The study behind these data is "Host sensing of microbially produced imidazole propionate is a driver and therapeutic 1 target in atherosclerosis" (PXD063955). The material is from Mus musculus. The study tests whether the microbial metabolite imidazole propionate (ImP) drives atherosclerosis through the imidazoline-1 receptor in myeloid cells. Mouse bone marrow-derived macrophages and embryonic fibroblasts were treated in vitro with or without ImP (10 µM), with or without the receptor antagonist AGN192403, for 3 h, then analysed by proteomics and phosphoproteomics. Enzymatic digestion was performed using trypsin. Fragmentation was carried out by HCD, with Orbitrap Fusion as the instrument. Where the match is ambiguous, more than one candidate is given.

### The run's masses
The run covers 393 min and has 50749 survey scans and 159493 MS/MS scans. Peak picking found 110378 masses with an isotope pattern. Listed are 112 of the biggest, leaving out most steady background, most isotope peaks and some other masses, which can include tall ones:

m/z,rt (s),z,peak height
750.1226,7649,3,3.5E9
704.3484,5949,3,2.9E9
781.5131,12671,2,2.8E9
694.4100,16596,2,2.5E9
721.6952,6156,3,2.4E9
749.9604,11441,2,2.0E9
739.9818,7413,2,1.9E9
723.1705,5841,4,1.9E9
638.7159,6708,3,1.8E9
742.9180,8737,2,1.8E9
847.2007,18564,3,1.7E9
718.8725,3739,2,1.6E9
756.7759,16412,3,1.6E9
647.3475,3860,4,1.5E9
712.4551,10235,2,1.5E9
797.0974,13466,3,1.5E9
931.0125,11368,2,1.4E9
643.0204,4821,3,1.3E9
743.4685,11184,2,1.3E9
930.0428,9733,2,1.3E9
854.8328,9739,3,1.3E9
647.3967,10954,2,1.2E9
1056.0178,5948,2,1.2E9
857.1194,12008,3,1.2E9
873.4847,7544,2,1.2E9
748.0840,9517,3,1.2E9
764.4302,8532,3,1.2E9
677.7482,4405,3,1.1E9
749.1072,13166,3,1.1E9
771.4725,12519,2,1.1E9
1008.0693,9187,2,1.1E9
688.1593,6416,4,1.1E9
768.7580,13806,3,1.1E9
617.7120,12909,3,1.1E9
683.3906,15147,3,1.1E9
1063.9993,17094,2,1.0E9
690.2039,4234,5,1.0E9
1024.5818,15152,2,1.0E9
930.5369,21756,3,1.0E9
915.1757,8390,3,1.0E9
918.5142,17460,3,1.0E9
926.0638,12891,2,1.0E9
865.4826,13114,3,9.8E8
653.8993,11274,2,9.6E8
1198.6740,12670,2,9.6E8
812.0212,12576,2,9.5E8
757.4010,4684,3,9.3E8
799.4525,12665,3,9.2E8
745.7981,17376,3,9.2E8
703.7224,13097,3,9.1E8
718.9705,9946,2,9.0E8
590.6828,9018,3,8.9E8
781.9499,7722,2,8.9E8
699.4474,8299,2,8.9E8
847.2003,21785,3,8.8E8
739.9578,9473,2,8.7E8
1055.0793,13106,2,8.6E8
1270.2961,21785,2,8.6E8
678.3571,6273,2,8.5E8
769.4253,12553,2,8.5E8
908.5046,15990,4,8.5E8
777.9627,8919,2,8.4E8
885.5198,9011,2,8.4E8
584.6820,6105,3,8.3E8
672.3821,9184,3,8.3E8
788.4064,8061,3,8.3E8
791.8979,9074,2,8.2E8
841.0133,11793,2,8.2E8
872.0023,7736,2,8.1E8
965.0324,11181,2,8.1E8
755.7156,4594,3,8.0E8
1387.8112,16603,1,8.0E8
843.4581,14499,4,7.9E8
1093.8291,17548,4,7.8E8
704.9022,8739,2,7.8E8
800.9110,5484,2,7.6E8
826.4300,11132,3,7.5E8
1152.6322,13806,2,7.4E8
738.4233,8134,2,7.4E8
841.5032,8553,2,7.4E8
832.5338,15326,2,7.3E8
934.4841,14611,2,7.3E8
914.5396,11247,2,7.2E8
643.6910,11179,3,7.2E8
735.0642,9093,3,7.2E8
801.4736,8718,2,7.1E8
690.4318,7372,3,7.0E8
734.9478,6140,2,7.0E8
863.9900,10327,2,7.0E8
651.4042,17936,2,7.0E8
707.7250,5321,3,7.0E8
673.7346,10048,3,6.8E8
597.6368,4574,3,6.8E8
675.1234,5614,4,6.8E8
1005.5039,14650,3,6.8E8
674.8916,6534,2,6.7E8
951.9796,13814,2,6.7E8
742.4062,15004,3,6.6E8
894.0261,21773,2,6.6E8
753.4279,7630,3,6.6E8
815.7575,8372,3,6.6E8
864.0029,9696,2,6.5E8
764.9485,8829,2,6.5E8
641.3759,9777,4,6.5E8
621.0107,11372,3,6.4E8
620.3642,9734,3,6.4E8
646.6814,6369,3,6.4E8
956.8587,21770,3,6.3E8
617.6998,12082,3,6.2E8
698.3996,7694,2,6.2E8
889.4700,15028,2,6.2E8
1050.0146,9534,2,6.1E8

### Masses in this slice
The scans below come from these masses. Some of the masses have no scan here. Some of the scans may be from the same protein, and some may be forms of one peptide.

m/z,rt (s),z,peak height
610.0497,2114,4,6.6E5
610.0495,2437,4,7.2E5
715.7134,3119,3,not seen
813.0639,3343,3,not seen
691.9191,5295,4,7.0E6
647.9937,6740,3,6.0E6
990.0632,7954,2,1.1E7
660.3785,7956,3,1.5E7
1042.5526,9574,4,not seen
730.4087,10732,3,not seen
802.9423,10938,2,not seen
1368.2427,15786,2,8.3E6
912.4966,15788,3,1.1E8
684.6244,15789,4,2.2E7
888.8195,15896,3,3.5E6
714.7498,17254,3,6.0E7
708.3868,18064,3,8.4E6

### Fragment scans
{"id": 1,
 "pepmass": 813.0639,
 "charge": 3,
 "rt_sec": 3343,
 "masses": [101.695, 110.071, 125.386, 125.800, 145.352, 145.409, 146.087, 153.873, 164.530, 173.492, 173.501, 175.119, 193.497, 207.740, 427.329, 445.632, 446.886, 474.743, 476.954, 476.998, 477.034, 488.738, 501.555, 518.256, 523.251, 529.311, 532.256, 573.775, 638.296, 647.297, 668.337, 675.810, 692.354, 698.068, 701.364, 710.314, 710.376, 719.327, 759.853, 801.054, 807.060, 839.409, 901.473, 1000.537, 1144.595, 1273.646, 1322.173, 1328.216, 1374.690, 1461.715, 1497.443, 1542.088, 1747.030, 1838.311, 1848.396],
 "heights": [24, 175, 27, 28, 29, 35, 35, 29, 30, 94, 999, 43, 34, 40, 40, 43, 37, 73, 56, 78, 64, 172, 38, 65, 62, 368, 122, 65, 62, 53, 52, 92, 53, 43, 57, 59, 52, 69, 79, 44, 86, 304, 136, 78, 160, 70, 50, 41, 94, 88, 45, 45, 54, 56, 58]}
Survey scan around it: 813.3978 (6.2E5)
Peak assignments:
- y1, 175.119
- y5, 529.311
- y7, 701.364
- y9, 901.473
- y10, 1000.537
- y12, 1144.595
- y13, 1273.646
- y14, 1374.690
- y15, 1461.715
- b5, 710.376
- b6, 839.409
- b7++, 488.738
- b8++, 532.256
- b10++, 647.297
- b11++, 675.810
- b12++, 719.327
- b5-H2O, 692.354
- b8-H2O++, 523.251
- b9-H2O++, 573.775
- b10-H2O++, 638.296
- b12-H2O++, 710.314
- b13-H2O++, 759.853
- precursor-H2O+++, 807.060
- immonium H, 110.071
Call: [TMTpro]-SSSGSEHSTEGSVSLGDGPLSR [0.99]
From: La-related protein 4 (Larp4, Q8BWW4)

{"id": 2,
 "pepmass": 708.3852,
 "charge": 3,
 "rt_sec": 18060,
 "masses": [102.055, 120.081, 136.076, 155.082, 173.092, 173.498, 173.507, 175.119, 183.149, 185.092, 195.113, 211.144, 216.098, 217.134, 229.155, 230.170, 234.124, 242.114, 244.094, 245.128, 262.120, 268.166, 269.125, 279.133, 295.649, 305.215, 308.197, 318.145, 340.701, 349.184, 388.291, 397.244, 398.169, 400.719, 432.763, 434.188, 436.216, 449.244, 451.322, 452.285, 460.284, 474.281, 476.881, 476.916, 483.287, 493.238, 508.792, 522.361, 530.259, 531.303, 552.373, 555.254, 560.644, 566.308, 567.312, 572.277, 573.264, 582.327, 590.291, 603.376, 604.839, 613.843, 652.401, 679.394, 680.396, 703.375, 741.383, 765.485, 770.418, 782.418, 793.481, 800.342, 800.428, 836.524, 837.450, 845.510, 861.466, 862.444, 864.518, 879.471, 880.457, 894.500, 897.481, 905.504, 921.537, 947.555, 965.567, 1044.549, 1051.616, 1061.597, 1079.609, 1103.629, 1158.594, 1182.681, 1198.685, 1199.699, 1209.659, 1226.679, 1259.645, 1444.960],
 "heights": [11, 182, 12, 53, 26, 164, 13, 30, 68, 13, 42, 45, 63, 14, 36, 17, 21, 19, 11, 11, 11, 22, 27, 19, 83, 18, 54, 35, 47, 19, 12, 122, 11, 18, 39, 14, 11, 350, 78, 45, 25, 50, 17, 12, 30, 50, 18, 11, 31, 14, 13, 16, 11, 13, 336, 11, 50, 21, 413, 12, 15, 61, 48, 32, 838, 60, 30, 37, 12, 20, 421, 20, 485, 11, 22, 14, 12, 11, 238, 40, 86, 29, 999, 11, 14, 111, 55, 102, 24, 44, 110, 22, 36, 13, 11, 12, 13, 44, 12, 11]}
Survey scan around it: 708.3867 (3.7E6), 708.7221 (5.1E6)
Peak assignments:
- y1, 175.119
- y3, 349.184
- y4, 436.216
- y5, 493.238
- y6, 590.291
- y6++, 295.649
- y7, 703.375
- y8, 800.428
- y8++, 400.719
- y9, 897.481
- y9++, 449.244
- y10, 1044.549
- y11, 1158.594
- y12, 1259.645
- b1, 452.285
- b2, 567.312
- b3, 680.396
- b4, 793.481
- b5, 864.518
- b6, 965.567
- b7, 1079.609
- b8, 1226.679
- y2-NH3, 245.128
- y6-H2O, 572.277
- y6-NH3, 573.264
- y8-H2O, 782.418
- y9-H2O, 879.471
- y9-NH3, 880.457
- y15-NH3++, 770.418
- b6-H2O, 947.555
- b7-H2O, 1061.597
- b8-NH3, 1209.659
- a3, 652.401
- a4, 765.485
- a5, 836.524
- a7, 1051.616
- a8, 1198.685
- int(PG), 155.082
- int(AT), 173.092
- int(PL-CO), 183.149
- int(PP), 195.113
- int(PL), 211.144
- int(TN), 216.098
- int(NF-CO), 234.124
- int(PGS), 242.114
- int(NF), 262.120
- int(LPG), 268.166
- int(PPL), 308.197
- immonium F, 120.081
- cleaved tag, 305.215
Call: [TMTpro]-FDLLATNFPPLPGSSSR [0.99]
From: La-related protein 4 (Larp4, Q8BWW4)

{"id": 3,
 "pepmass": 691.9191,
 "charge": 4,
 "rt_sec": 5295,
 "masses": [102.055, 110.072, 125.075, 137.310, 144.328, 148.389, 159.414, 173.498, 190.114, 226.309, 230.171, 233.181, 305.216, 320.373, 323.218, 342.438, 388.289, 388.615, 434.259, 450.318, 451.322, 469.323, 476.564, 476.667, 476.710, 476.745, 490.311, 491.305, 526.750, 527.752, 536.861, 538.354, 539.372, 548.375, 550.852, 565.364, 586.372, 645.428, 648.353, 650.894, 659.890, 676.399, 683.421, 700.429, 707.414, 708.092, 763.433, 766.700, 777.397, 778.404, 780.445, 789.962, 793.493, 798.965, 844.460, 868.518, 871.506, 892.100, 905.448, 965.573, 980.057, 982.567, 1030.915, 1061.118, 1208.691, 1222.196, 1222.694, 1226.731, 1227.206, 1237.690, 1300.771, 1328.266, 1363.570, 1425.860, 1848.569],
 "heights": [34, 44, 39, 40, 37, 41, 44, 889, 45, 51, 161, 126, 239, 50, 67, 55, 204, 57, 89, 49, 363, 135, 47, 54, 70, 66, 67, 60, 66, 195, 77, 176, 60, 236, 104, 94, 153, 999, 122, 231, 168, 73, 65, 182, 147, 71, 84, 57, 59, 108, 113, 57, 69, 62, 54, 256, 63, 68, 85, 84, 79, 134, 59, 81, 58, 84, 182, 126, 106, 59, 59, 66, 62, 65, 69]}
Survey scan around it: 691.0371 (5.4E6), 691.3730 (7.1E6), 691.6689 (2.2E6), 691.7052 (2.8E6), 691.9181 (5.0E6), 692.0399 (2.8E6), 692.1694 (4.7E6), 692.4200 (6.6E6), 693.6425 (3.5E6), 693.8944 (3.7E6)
Peak assignments:
- y1, 451.322
- y2, 548.375
- y3, 645.428
- y3++, 323.218
- y4++, 539.372
- y6++, 683.421
- b3++, 469.323
- b4++, 550.852
- b5++, 586.372
- b6, 1300.771
- b6++, 650.894
- b7++, 700.429
- b8++, 780.445
- b10+++, 707.414
- immonium E, 102.055
- cleaved tag, 305.216
Call: [TMTpro]-K[TMTpro]LSYAEVC[Carbamidomethyl]QK[TMTpro]PPK[TMTpro] [0.99]
From: La-related protein 4 (Larp4, Q8BWW4)

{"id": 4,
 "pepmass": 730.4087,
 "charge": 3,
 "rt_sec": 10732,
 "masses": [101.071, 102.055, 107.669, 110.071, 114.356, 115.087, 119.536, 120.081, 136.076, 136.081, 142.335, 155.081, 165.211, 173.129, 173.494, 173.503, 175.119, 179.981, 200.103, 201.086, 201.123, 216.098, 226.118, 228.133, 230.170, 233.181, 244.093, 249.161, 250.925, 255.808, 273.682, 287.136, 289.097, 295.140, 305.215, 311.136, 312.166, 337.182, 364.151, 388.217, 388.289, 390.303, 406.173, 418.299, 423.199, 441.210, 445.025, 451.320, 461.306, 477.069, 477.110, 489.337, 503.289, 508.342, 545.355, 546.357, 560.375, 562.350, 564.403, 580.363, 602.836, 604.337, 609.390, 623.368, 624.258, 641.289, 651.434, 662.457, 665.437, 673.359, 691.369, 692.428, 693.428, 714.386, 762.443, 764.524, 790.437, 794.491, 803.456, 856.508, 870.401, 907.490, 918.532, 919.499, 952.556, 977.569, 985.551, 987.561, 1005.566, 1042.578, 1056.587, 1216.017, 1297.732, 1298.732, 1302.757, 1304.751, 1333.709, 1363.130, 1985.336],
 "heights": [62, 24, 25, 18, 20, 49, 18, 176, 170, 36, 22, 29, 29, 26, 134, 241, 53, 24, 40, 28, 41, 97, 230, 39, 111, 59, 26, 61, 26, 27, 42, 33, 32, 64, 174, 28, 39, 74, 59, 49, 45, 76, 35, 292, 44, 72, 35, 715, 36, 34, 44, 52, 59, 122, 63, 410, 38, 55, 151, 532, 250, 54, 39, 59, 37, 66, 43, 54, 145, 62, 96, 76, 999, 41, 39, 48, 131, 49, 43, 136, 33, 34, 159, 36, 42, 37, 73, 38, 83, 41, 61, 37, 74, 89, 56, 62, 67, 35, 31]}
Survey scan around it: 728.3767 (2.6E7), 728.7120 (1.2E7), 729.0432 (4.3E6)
Peak assignments:
- y1, 451.320
- y2, 580.363
- y4, 856.508
- y5, 985.551
- y6, 1056.587
- b1, 418.299
- b2, 546.357
- b3, 693.428
- b5, 918.532
- b6, 1005.566
- b9, 1333.709
- y2-H2O, 562.350
- y9-H2O++, 691.369
- b6-H2O, 987.561
- a1, 390.303
- a3, 665.437
- a6, 977.569
- int(QA), 200.103
- int(AE), 201.086
- int(QS), 216.098
- int(PQ), 226.118
- int(SQA), 287.136
- int(AEY), 364.151
- int(PQSQ), 441.210
- int(PQSQAE), 641.289
- immonium Q, 101.071
- immonium E, 102.055
- immonium F, 120.081
- immonium Y, 136.076
- cleaved tag, 305.215
Call: [TMTpro]-LQFPQSQAEYIEK[TMTpro] [0.99]
From: Box C/D snoRNA protein 1 (Znhit6, Q3UFB2)

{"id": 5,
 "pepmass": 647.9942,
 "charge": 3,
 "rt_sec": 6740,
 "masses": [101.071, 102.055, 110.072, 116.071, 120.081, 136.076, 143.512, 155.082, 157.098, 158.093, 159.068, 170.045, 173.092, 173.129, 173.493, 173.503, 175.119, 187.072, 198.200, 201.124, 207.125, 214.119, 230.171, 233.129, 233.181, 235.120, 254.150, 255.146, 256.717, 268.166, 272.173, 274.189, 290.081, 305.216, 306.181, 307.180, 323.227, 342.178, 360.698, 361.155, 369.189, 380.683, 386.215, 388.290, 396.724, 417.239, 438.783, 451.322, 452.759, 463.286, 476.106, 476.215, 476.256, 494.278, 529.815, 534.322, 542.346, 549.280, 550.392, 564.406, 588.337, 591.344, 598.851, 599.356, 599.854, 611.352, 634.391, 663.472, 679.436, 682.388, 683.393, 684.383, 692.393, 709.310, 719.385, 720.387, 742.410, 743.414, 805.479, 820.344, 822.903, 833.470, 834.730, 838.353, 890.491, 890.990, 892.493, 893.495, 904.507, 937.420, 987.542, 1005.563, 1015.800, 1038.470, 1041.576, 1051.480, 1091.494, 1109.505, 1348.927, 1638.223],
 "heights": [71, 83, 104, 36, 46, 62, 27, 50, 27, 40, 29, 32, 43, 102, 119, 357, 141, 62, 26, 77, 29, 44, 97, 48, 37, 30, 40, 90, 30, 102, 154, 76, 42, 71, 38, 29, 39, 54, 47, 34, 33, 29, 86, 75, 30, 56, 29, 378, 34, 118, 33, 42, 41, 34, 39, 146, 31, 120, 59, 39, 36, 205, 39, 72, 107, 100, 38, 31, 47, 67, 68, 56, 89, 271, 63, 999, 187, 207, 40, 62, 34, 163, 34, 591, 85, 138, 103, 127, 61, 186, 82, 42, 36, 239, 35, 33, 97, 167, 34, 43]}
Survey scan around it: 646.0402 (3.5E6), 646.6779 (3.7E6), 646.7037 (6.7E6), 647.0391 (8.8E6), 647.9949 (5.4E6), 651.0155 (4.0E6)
Peak assignments:
- y1, 175.119
- y2, 272.173
- y3, 386.215
- y4, 549.280
- y5, 709.310
- y6, 838.353
- y7, 937.420
- y8, 1038.470
- y9, 1109.505
- b2, 463.286
- b3, 534.322
- b4, 591.344
- b5, 720.387
- b6, 833.470
- b7, 904.507
- b8, 1005.563
- y1-NH3, 158.093
- y2-NH3, 255.146
- y3-NH3, 369.189
- y6-H2O, 820.344
- y9-H2O, 1091.494
- b8-H2O, 987.542
- a5, 692.393
- a6, 805.479
- int(AT-H2O), 155.082
- int(AT), 173.092
- int(TV-CO), 173.129
- int(GE), 187.072
- int(TV), 201.124
- int(EC[Carbamidomethyl]), 290.081
- immonium E, 102.055
- immonium Y, 136.076
- cleaved tag, 305.216
Call: [TMTpro]-SAAGELATVEC[Carbamidomethyl]YNPR [0.99]
From: Kelch-like protein 9 (Klhl9, Q6ZPT1)

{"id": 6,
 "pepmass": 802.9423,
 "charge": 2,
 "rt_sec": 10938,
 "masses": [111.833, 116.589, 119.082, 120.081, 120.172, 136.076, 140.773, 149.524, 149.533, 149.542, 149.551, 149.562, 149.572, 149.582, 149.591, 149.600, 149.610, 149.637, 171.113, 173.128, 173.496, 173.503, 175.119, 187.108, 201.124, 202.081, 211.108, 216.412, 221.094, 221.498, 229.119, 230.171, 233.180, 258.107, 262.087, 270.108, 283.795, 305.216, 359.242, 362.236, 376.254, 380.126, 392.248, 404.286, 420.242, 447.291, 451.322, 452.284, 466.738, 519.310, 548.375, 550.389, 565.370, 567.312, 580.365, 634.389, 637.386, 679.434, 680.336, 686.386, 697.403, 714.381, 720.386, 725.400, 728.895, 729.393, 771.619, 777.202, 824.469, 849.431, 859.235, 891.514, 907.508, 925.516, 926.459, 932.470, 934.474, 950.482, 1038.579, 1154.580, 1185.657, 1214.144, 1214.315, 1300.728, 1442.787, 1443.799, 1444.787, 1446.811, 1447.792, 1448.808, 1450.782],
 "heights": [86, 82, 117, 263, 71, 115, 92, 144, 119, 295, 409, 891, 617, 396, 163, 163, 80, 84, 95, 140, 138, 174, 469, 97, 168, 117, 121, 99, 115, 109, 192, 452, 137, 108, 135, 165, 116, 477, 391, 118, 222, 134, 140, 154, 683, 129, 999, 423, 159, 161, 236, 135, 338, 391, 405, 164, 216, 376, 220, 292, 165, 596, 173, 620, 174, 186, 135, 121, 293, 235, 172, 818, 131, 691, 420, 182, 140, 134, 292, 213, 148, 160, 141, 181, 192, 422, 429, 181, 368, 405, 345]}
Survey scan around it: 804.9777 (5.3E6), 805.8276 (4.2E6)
Peak assignments:
- y1, 451.322
- y2, 580.365
- y3, 679.434
- y5, 891.514
- y6, 1038.579
- y7, 1185.657
- b1, 420.242
- b2, 567.312
- b3, 714.381
- b5, 926.459
- b7, 1154.580
- a1, 392.248
- a3, 686.386
- immonium F, 120.081
- cleaved tag, 305.216
Call: [TMTpro]-DFFPDVEK[TMTpro] [0.99]
From: Splicing factor ESS-2 homolog (Ess2, O70279)
Another precursor seems to contribute: [TMTpro]-SVGDGETVEFDVVEGEK[TMTpro], 3+, precursor 802.09. Ions: y3 637.386, b5 720.386, b6 849.431, b7 950.482

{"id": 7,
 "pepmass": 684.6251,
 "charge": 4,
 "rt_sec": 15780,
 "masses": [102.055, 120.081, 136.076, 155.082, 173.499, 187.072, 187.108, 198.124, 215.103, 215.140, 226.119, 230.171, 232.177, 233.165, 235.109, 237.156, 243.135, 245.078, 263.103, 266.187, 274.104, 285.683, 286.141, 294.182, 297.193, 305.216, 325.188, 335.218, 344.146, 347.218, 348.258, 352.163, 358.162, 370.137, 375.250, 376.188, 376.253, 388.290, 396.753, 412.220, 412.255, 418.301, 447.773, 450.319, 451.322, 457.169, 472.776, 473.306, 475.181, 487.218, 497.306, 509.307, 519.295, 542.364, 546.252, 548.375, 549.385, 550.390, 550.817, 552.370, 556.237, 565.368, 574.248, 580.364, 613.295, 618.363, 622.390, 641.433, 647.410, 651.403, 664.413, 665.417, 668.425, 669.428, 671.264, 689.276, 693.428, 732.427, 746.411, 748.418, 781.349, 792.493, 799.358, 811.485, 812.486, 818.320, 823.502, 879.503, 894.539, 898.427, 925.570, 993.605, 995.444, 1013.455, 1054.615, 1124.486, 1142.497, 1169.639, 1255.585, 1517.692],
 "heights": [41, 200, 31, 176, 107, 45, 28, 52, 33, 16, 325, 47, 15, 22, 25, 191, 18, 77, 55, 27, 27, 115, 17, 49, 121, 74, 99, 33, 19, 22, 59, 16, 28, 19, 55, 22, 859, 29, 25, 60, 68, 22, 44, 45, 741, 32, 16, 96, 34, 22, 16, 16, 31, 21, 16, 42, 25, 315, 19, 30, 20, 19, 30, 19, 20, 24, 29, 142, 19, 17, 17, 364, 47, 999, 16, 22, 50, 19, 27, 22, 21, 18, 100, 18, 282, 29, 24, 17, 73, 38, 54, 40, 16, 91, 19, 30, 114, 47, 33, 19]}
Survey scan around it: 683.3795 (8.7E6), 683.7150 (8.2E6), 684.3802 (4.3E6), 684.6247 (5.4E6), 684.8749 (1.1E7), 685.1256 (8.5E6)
Peak assignments:
- y1, 451.322
- y2, 550.390
- y3, 665.417
- y4, 812.486
- y5, 925.570
- y6, 1054.615
- y7, 1169.639
- b1, 376.253
- b2, 473.306
- b4, 669.428
- b6, 823.502
- b7, 894.539
- b8, 993.605
- y3-H2O, 647.410
- y6-NH3++, 519.295
- a1, 348.258
- a3, 542.364
- a4, 641.433
- int(PG), 155.082
- int(GE), 187.072
- int(VS), 187.108
- int(VD), 215.103
- int(EL-CO), 215.140
- int(PGA), 226.119
- int(FD-CO), 235.109
- int(EL), 243.135
- int(DE), 245.078
- int(FD), 263.103
- int(SGE), 274.104
- int(GEV), 286.141
- int(PPV), 294.182
- int(VPGA), 325.188
- int(EVD), 344.146
- int(DEL), 358.162
- int(LFD), 376.188
- int(PGAVS), 412.220
- immonium E, 102.055
- immonium F, 120.081
- cleaved tag, 305.216
Call: [TMTpro]-APPVPGAVSGGSGEVDELFDVK[TMTpro] [0.99]
From: Coatomer subunit epsilon (Cope, O89079)

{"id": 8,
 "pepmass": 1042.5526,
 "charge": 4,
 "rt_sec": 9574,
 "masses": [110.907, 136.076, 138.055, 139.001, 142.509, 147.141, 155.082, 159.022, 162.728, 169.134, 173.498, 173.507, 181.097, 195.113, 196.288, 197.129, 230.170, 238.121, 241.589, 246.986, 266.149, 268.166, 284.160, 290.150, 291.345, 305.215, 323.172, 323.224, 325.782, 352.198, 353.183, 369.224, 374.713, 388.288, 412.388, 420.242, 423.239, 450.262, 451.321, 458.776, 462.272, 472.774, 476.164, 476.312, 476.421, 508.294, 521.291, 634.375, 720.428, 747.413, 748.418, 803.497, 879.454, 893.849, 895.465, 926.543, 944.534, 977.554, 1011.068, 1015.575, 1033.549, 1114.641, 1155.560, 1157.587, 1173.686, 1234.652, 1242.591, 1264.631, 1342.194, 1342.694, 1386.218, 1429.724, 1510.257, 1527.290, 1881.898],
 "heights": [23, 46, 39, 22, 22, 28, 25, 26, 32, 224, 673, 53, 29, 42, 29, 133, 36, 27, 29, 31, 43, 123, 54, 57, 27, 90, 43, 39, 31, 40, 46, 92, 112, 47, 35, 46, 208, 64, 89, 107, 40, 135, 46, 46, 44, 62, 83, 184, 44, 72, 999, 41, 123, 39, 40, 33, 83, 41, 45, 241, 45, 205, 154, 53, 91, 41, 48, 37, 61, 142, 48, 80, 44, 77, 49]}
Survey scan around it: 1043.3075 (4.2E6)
Peak assignments:
- y3, 369.224
- y10, 1155.560
- y11, 1242.591
- y23++, 1342.194
- y27++, 1527.290
- b1, 420.242
- b2, 521.291
- b3, 634.375
- b4, 748.418
- b6, 944.534
- b7, 1015.575
- b8, 1114.641
- y3-NH3, 352.198
- int(PVS-H2O), 266.149
- int(PVA), 268.166
- int(PVS), 284.160
- int(PSPA), 353.183
- int(PTATK[TMTpro]), 803.497
- cleaved tag, 305.215
- y23++ isotope, 1342.694
Call: [TMTpro]-DTLNPVAVPVSSPTATK[TMTpro]PSPANTASPC[Carbamidomethyl]TSNINPPR [0.90]
From: La-related protein 4 (Larp4, Q8BWW4)

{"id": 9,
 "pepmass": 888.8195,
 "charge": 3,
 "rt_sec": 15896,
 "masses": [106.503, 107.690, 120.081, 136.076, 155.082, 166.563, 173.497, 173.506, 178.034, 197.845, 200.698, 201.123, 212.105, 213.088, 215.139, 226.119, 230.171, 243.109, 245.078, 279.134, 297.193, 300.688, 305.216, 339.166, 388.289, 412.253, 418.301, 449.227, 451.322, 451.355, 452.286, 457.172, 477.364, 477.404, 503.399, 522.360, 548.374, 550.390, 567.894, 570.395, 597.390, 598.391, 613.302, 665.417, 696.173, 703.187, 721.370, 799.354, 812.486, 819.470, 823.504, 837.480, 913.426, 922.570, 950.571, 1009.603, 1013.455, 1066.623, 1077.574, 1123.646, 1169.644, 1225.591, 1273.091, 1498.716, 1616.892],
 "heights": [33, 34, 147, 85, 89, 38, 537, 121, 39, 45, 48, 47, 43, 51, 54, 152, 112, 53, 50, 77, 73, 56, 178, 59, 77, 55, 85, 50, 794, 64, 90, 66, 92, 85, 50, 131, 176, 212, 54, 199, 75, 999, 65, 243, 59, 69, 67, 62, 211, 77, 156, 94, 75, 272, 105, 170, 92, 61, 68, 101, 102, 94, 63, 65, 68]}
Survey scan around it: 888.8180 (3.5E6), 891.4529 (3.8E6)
Relative to scan 7, the neutral mass is about 71.03 Da lighter. Shared peaks include that scan's y1, y2, y3, y4 and y7. Shifted by that mass: scan 7's b4 to 598.391 (b3 here), b7 to 823.504 (b6 here), b8 to 922.570 (b7 here).
Peak assignments:
- y1, 451.322
- y2, 550.390
- y3, 665.417
- y4, 812.486
- y7, 1169.644
- b3, 598.391
- b6, 823.504
- b7, 922.570
- b8, 1009.603
- b9, 1066.623
- b10, 1123.646
- a3, 570.395
- int(PG), 155.082
- int(PGA), 226.119
- int(DE), 245.078
- immonium F, 120.081
- cleaved tag, 305.216
Call: [TMTpro]-PPVPGAVSGGSGEVDELFDVK[TMTpro] [0.99]
From: Coatomer subunit epsilon (Cope, O89079)

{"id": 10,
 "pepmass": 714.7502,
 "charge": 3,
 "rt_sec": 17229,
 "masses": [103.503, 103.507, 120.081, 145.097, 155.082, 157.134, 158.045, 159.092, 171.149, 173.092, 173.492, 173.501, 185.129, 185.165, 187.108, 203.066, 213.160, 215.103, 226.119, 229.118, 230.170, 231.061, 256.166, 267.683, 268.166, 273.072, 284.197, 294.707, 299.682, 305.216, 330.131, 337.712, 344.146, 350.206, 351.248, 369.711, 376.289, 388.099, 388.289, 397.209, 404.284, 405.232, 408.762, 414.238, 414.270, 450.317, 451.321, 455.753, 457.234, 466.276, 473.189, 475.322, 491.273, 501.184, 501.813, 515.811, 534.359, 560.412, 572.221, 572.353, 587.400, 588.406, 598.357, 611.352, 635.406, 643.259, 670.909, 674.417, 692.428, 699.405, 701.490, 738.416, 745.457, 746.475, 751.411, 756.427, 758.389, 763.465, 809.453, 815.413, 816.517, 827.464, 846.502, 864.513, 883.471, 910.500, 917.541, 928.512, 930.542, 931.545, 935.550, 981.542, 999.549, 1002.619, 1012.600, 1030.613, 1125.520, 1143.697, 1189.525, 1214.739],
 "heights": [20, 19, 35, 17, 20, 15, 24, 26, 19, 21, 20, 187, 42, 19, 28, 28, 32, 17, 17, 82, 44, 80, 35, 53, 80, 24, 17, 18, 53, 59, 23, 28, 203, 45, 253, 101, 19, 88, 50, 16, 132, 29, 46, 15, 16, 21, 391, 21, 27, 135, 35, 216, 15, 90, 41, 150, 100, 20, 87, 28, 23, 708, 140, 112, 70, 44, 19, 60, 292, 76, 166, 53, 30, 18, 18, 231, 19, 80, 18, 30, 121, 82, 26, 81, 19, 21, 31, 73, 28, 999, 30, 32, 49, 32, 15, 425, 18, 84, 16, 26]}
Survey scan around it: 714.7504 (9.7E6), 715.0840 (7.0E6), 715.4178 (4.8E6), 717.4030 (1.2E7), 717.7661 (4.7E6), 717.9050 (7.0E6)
Peak assignments:
- y1, 451.321
- y6, 928.512
- y7, 999.549
- y10++, 699.405
- b1, 404.284
- b5, 745.457
- b6, 931.545
- b7, 1030.613
- b8, 1143.697
- b9, 1214.739
- y6-H2O, 910.500
- y6-H2O++, 455.753
- y7-H2O, 981.542
- y7-H2O++, 491.273
- b7-H2O, 1012.600
- a1, 376.289
- a7, 1002.619
- int(VLA), 284.197
- immonium F, 120.081
- immonium W, 159.092
- cleaved tag, 305.216
Call: [TMTpro]-VNVAGWVLAGSADFK[TMTpro] [0.70]

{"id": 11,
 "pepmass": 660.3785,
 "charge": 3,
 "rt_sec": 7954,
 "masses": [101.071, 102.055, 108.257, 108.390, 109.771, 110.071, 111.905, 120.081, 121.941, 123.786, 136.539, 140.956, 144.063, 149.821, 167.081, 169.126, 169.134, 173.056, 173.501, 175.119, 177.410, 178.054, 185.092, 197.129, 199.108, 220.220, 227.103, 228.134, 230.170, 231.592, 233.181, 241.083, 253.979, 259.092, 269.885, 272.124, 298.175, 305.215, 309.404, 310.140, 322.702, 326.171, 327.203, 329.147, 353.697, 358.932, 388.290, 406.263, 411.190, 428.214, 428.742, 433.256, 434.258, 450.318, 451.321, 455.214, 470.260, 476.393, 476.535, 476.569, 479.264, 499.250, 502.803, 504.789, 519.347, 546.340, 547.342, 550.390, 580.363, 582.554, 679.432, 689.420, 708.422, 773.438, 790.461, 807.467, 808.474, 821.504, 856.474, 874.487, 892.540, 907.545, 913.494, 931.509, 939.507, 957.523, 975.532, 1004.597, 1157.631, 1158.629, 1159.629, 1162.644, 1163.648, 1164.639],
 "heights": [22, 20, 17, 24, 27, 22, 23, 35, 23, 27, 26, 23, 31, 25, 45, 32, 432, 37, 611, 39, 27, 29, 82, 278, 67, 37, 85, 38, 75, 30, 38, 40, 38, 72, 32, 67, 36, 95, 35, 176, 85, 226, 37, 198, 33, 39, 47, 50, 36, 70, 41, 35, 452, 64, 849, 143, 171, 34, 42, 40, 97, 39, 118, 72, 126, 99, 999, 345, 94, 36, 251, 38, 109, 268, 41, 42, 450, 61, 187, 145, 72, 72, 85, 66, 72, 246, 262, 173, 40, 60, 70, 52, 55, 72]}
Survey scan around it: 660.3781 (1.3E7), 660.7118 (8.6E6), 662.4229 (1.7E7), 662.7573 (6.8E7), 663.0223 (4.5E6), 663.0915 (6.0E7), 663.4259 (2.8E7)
Peak assignments:
- y1, 451.321
- y2, 550.390
- y3, 679.432
- y4, 808.474
- y5, 907.545
- y6, 1004.597
- y6++, 502.803
- b1, 434.258
- b2, 547.342
- b4, 773.438
- b5, 874.487
- b6, 975.532
- y4-H2O, 790.461
- b5-H2O, 856.474
- b6-H2O, 957.523
- a1, 406.263
- a2, 519.347
- int(PV-CO), 169.134
- int(PV), 197.129
- int(TP), 199.108
- int(PE), 227.103
- int(EE-H2O), 241.083
- int(EE), 259.092
- int(TPV), 298.175
- int(PVE), 326.171
- int(PVEE), 455.214
- immonium E, 102.055
- cleaved tag, 305.215
Call: [TMTpro]-EIPETTPVEEVK[TMTpro] [0.99]
From: La-related protein 4 (Larp4, Q8BWW4)

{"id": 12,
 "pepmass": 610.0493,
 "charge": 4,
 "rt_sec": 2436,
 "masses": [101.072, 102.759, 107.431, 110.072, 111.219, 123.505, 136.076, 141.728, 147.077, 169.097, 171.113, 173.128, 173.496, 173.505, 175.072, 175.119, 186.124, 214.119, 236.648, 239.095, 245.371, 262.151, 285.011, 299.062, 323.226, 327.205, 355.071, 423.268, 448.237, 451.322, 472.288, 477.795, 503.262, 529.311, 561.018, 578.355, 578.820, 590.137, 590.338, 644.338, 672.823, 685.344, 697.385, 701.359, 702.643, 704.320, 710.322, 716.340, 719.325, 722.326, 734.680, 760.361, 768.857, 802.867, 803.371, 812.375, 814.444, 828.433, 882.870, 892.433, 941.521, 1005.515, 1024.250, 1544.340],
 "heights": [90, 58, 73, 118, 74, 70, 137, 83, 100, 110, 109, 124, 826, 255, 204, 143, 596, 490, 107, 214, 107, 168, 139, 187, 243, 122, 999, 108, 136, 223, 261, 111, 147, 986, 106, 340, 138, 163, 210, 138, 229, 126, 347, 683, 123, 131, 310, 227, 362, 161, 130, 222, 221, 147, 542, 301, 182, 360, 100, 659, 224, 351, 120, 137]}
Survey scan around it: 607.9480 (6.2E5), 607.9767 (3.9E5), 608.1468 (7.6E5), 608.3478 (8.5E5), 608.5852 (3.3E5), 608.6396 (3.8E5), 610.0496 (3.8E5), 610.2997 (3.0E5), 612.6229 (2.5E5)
Same neutral mass as scan 1, in a different charge state, but 15 min earlier. Recurring here: scan 1's b12++, y1, y5 and y7.
Peak assignments:
- y1, 175.119
- y2, 262.151
- y4, 472.288
- y4++, 236.648
- y5, 529.311
- y6, 644.338
- y7, 701.359
- y8, 814.444
- b12++, 719.325
- b13++, 768.857
- b14++, 812.375
- b12-H2O++, 710.322
- b14-H2O++, 803.371
- immonium H, 110.072
Call: [TMTpro]-SSSGSEHSTEGSVSLGDGPLSR [0.90]
From: La-related protein 4 (Larp4, Q8BWW4)

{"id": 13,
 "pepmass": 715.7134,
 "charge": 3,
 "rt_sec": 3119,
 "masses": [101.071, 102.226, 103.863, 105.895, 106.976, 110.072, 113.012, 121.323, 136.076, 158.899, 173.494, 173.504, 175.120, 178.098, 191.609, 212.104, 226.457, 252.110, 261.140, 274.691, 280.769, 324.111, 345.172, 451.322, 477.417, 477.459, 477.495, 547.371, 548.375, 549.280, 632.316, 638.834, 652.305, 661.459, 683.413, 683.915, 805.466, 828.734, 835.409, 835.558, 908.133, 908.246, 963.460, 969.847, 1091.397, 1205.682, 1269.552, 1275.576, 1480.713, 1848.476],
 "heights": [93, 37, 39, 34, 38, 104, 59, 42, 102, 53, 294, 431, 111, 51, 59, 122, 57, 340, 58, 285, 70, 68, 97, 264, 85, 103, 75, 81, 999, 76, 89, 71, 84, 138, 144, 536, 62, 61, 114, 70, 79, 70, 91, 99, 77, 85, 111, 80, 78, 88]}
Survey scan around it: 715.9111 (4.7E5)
Peak assignments:
- y1, 451.322
- y2, 548.375
- y2++, 274.691
- y3, 661.459
- b2, 252.110
- b5, 549.280
- b8, 835.409
- b9, 963.460
- b6-H2O, 632.316
- b7-H2O++, 345.172
- b12-H2O++, 652.305
- int(NP), 212.104
- immonium Q, 101.071
- immonium H, 110.072
- immonium Y, 136.076
Call: HNPTVTGQQEQTYLPK[TMTpro] [0.90]
From: La-related protein 4 (Larp4, Q8BWW4)

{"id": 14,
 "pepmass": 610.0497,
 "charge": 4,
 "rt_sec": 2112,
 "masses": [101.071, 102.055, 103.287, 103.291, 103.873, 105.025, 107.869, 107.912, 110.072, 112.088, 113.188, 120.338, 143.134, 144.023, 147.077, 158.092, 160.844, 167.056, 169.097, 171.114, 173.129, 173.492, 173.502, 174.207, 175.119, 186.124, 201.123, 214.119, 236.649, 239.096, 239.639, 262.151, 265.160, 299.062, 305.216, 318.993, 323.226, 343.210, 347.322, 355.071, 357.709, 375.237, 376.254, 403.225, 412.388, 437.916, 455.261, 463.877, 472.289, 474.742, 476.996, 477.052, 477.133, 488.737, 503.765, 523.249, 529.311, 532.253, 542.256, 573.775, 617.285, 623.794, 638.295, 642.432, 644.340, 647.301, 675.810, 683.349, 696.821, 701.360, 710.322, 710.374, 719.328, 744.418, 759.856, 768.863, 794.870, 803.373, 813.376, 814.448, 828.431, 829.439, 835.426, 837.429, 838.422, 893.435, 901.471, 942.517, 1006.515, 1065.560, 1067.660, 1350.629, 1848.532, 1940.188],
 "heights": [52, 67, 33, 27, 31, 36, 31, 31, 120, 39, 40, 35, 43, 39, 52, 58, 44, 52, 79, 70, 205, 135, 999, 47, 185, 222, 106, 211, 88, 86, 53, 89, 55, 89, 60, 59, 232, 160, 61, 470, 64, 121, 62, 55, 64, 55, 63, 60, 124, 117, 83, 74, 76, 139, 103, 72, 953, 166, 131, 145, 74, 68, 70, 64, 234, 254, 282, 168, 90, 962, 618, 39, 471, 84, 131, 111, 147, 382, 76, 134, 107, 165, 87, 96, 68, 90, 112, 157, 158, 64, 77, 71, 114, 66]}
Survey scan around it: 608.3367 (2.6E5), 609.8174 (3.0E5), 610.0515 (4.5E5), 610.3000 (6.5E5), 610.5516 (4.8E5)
The same neutral mass as scan 1, in a different charge state, but 21 min earlier. Shared peaks include that scan's b8++, b10++, b11++, b12++, y1, y5, y7 and y9.
Peak assignments:
- y1, 175.119
- y2, 262.151
- y3, 375.237
- y4, 472.289
- y4++, 236.649
- y5, 529.311
- y5++, 265.160
- y6, 644.340
- y7, 701.360
- y8, 814.448
- y9, 901.471
- b5, 710.374
- b7++, 488.737
- b8++, 532.253
- b10++, 647.301
- b11, 1350.629
- b11++, 675.810
- b12++, 719.328
- b13++, 768.863
- y1-NH3, 158.092
- y4-NH3, 455.261
- y7-H2O, 683.349
- b8-H2O++, 523.249
- b9-H2O++, 573.775
- b10-H2O++, 638.295
- b12-H2O++, 710.322
- b13-H2O++, 759.856
- b14-H2O++, 803.373
- int(LG), 171.114
- int(SL-CO), 173.129
- int(SL), 201.123
- immonium E, 102.055
- immonium H, 110.072
- immonium R-NH3, 112.088
- cleaved tag, 305.216
Call: [TMTpro]-SSSGSEHSTEGSVSLGDGPLSR [0.99]
From: La-related protein 4 (Larp4, Q8BWW4)

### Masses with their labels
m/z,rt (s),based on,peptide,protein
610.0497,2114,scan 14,[TMTpro]-SSSGSEHSTEGSVSLGDGPLSR,Larp4
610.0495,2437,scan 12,[TMTpro]-SSSGSEHSTEGSVSLGDGPLSR,Larp4
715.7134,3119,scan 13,HNPTVTGQQEQTYLPK[TMTpro],Larp4
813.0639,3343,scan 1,[TMTpro]-SSSGSEHSTEGSVSLGDGPLSR,Larp4
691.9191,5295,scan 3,[TMTpro]-K[TMTpro]LSYAEVC[Carbamidomethyl]QK[TMTpro]PPK[TMTpro],Larp4
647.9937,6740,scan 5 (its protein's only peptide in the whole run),[TMTpro]-SAAGELATVEC[Carbamidomethyl]YNPR,Klhl9 (rests on one peptide)
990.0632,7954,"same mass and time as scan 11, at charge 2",[TMTpro]-EIPETTPVEEVK[TMTpro],Larp4
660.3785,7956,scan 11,[TMTpro]-EIPETTPVEEVK[TMTpro],Larp4
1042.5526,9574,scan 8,[TMTpro]-DTLNPVAVPVSSPTATK[TMTpro]PSPANTASPC[Carbamidomethyl]TSNINPPR,Larp4
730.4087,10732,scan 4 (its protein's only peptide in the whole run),[TMTpro]-LQFPQSQAEYIEK[TMTpro],Znhit6 (rests on one peptide)
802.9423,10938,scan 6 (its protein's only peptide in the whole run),[TMTpro]-DFFPDVEK[TMTpro],Ess2 (rests on one peptide)
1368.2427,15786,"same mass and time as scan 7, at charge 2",[TMTpro]-APPVPGAVSGGSGEVDELFDVK[TMTpro],Cope
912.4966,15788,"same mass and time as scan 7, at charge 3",[TMTpro]-APPVPGAVSGGSGEVDELFDVK[TMTpro],Cope
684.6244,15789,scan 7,[TMTpro]-APPVPGAVSGGSGEVDELFDVK[TMTpro],Cope
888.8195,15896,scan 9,[TMTpro]-PPVPGAVSGGSGEVDELFDVK[TMTpro],Cope
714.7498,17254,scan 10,[TMTpro]-VNVAGWVLAGSADFK[TMTpro] (uncertain),-
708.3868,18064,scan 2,[TMTpro]-FDLLATNFPPLPGSSSR,Larp4

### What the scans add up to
- Scans 1, 2, 3, 8, 11, 12, 13 and 14: 6 peptides of La-related protein 4 (Larp4, Q8BWW4). These scans cover residues 201-212, 376-397, 408-423, 472-488, 568-602 and 611-623 of its 719 residues.
- Scans 7 and 9: 2 peptides of Coatomer subunit epsilon (Cope, O89079). These scans cover residues 2-23 of its 308 residues.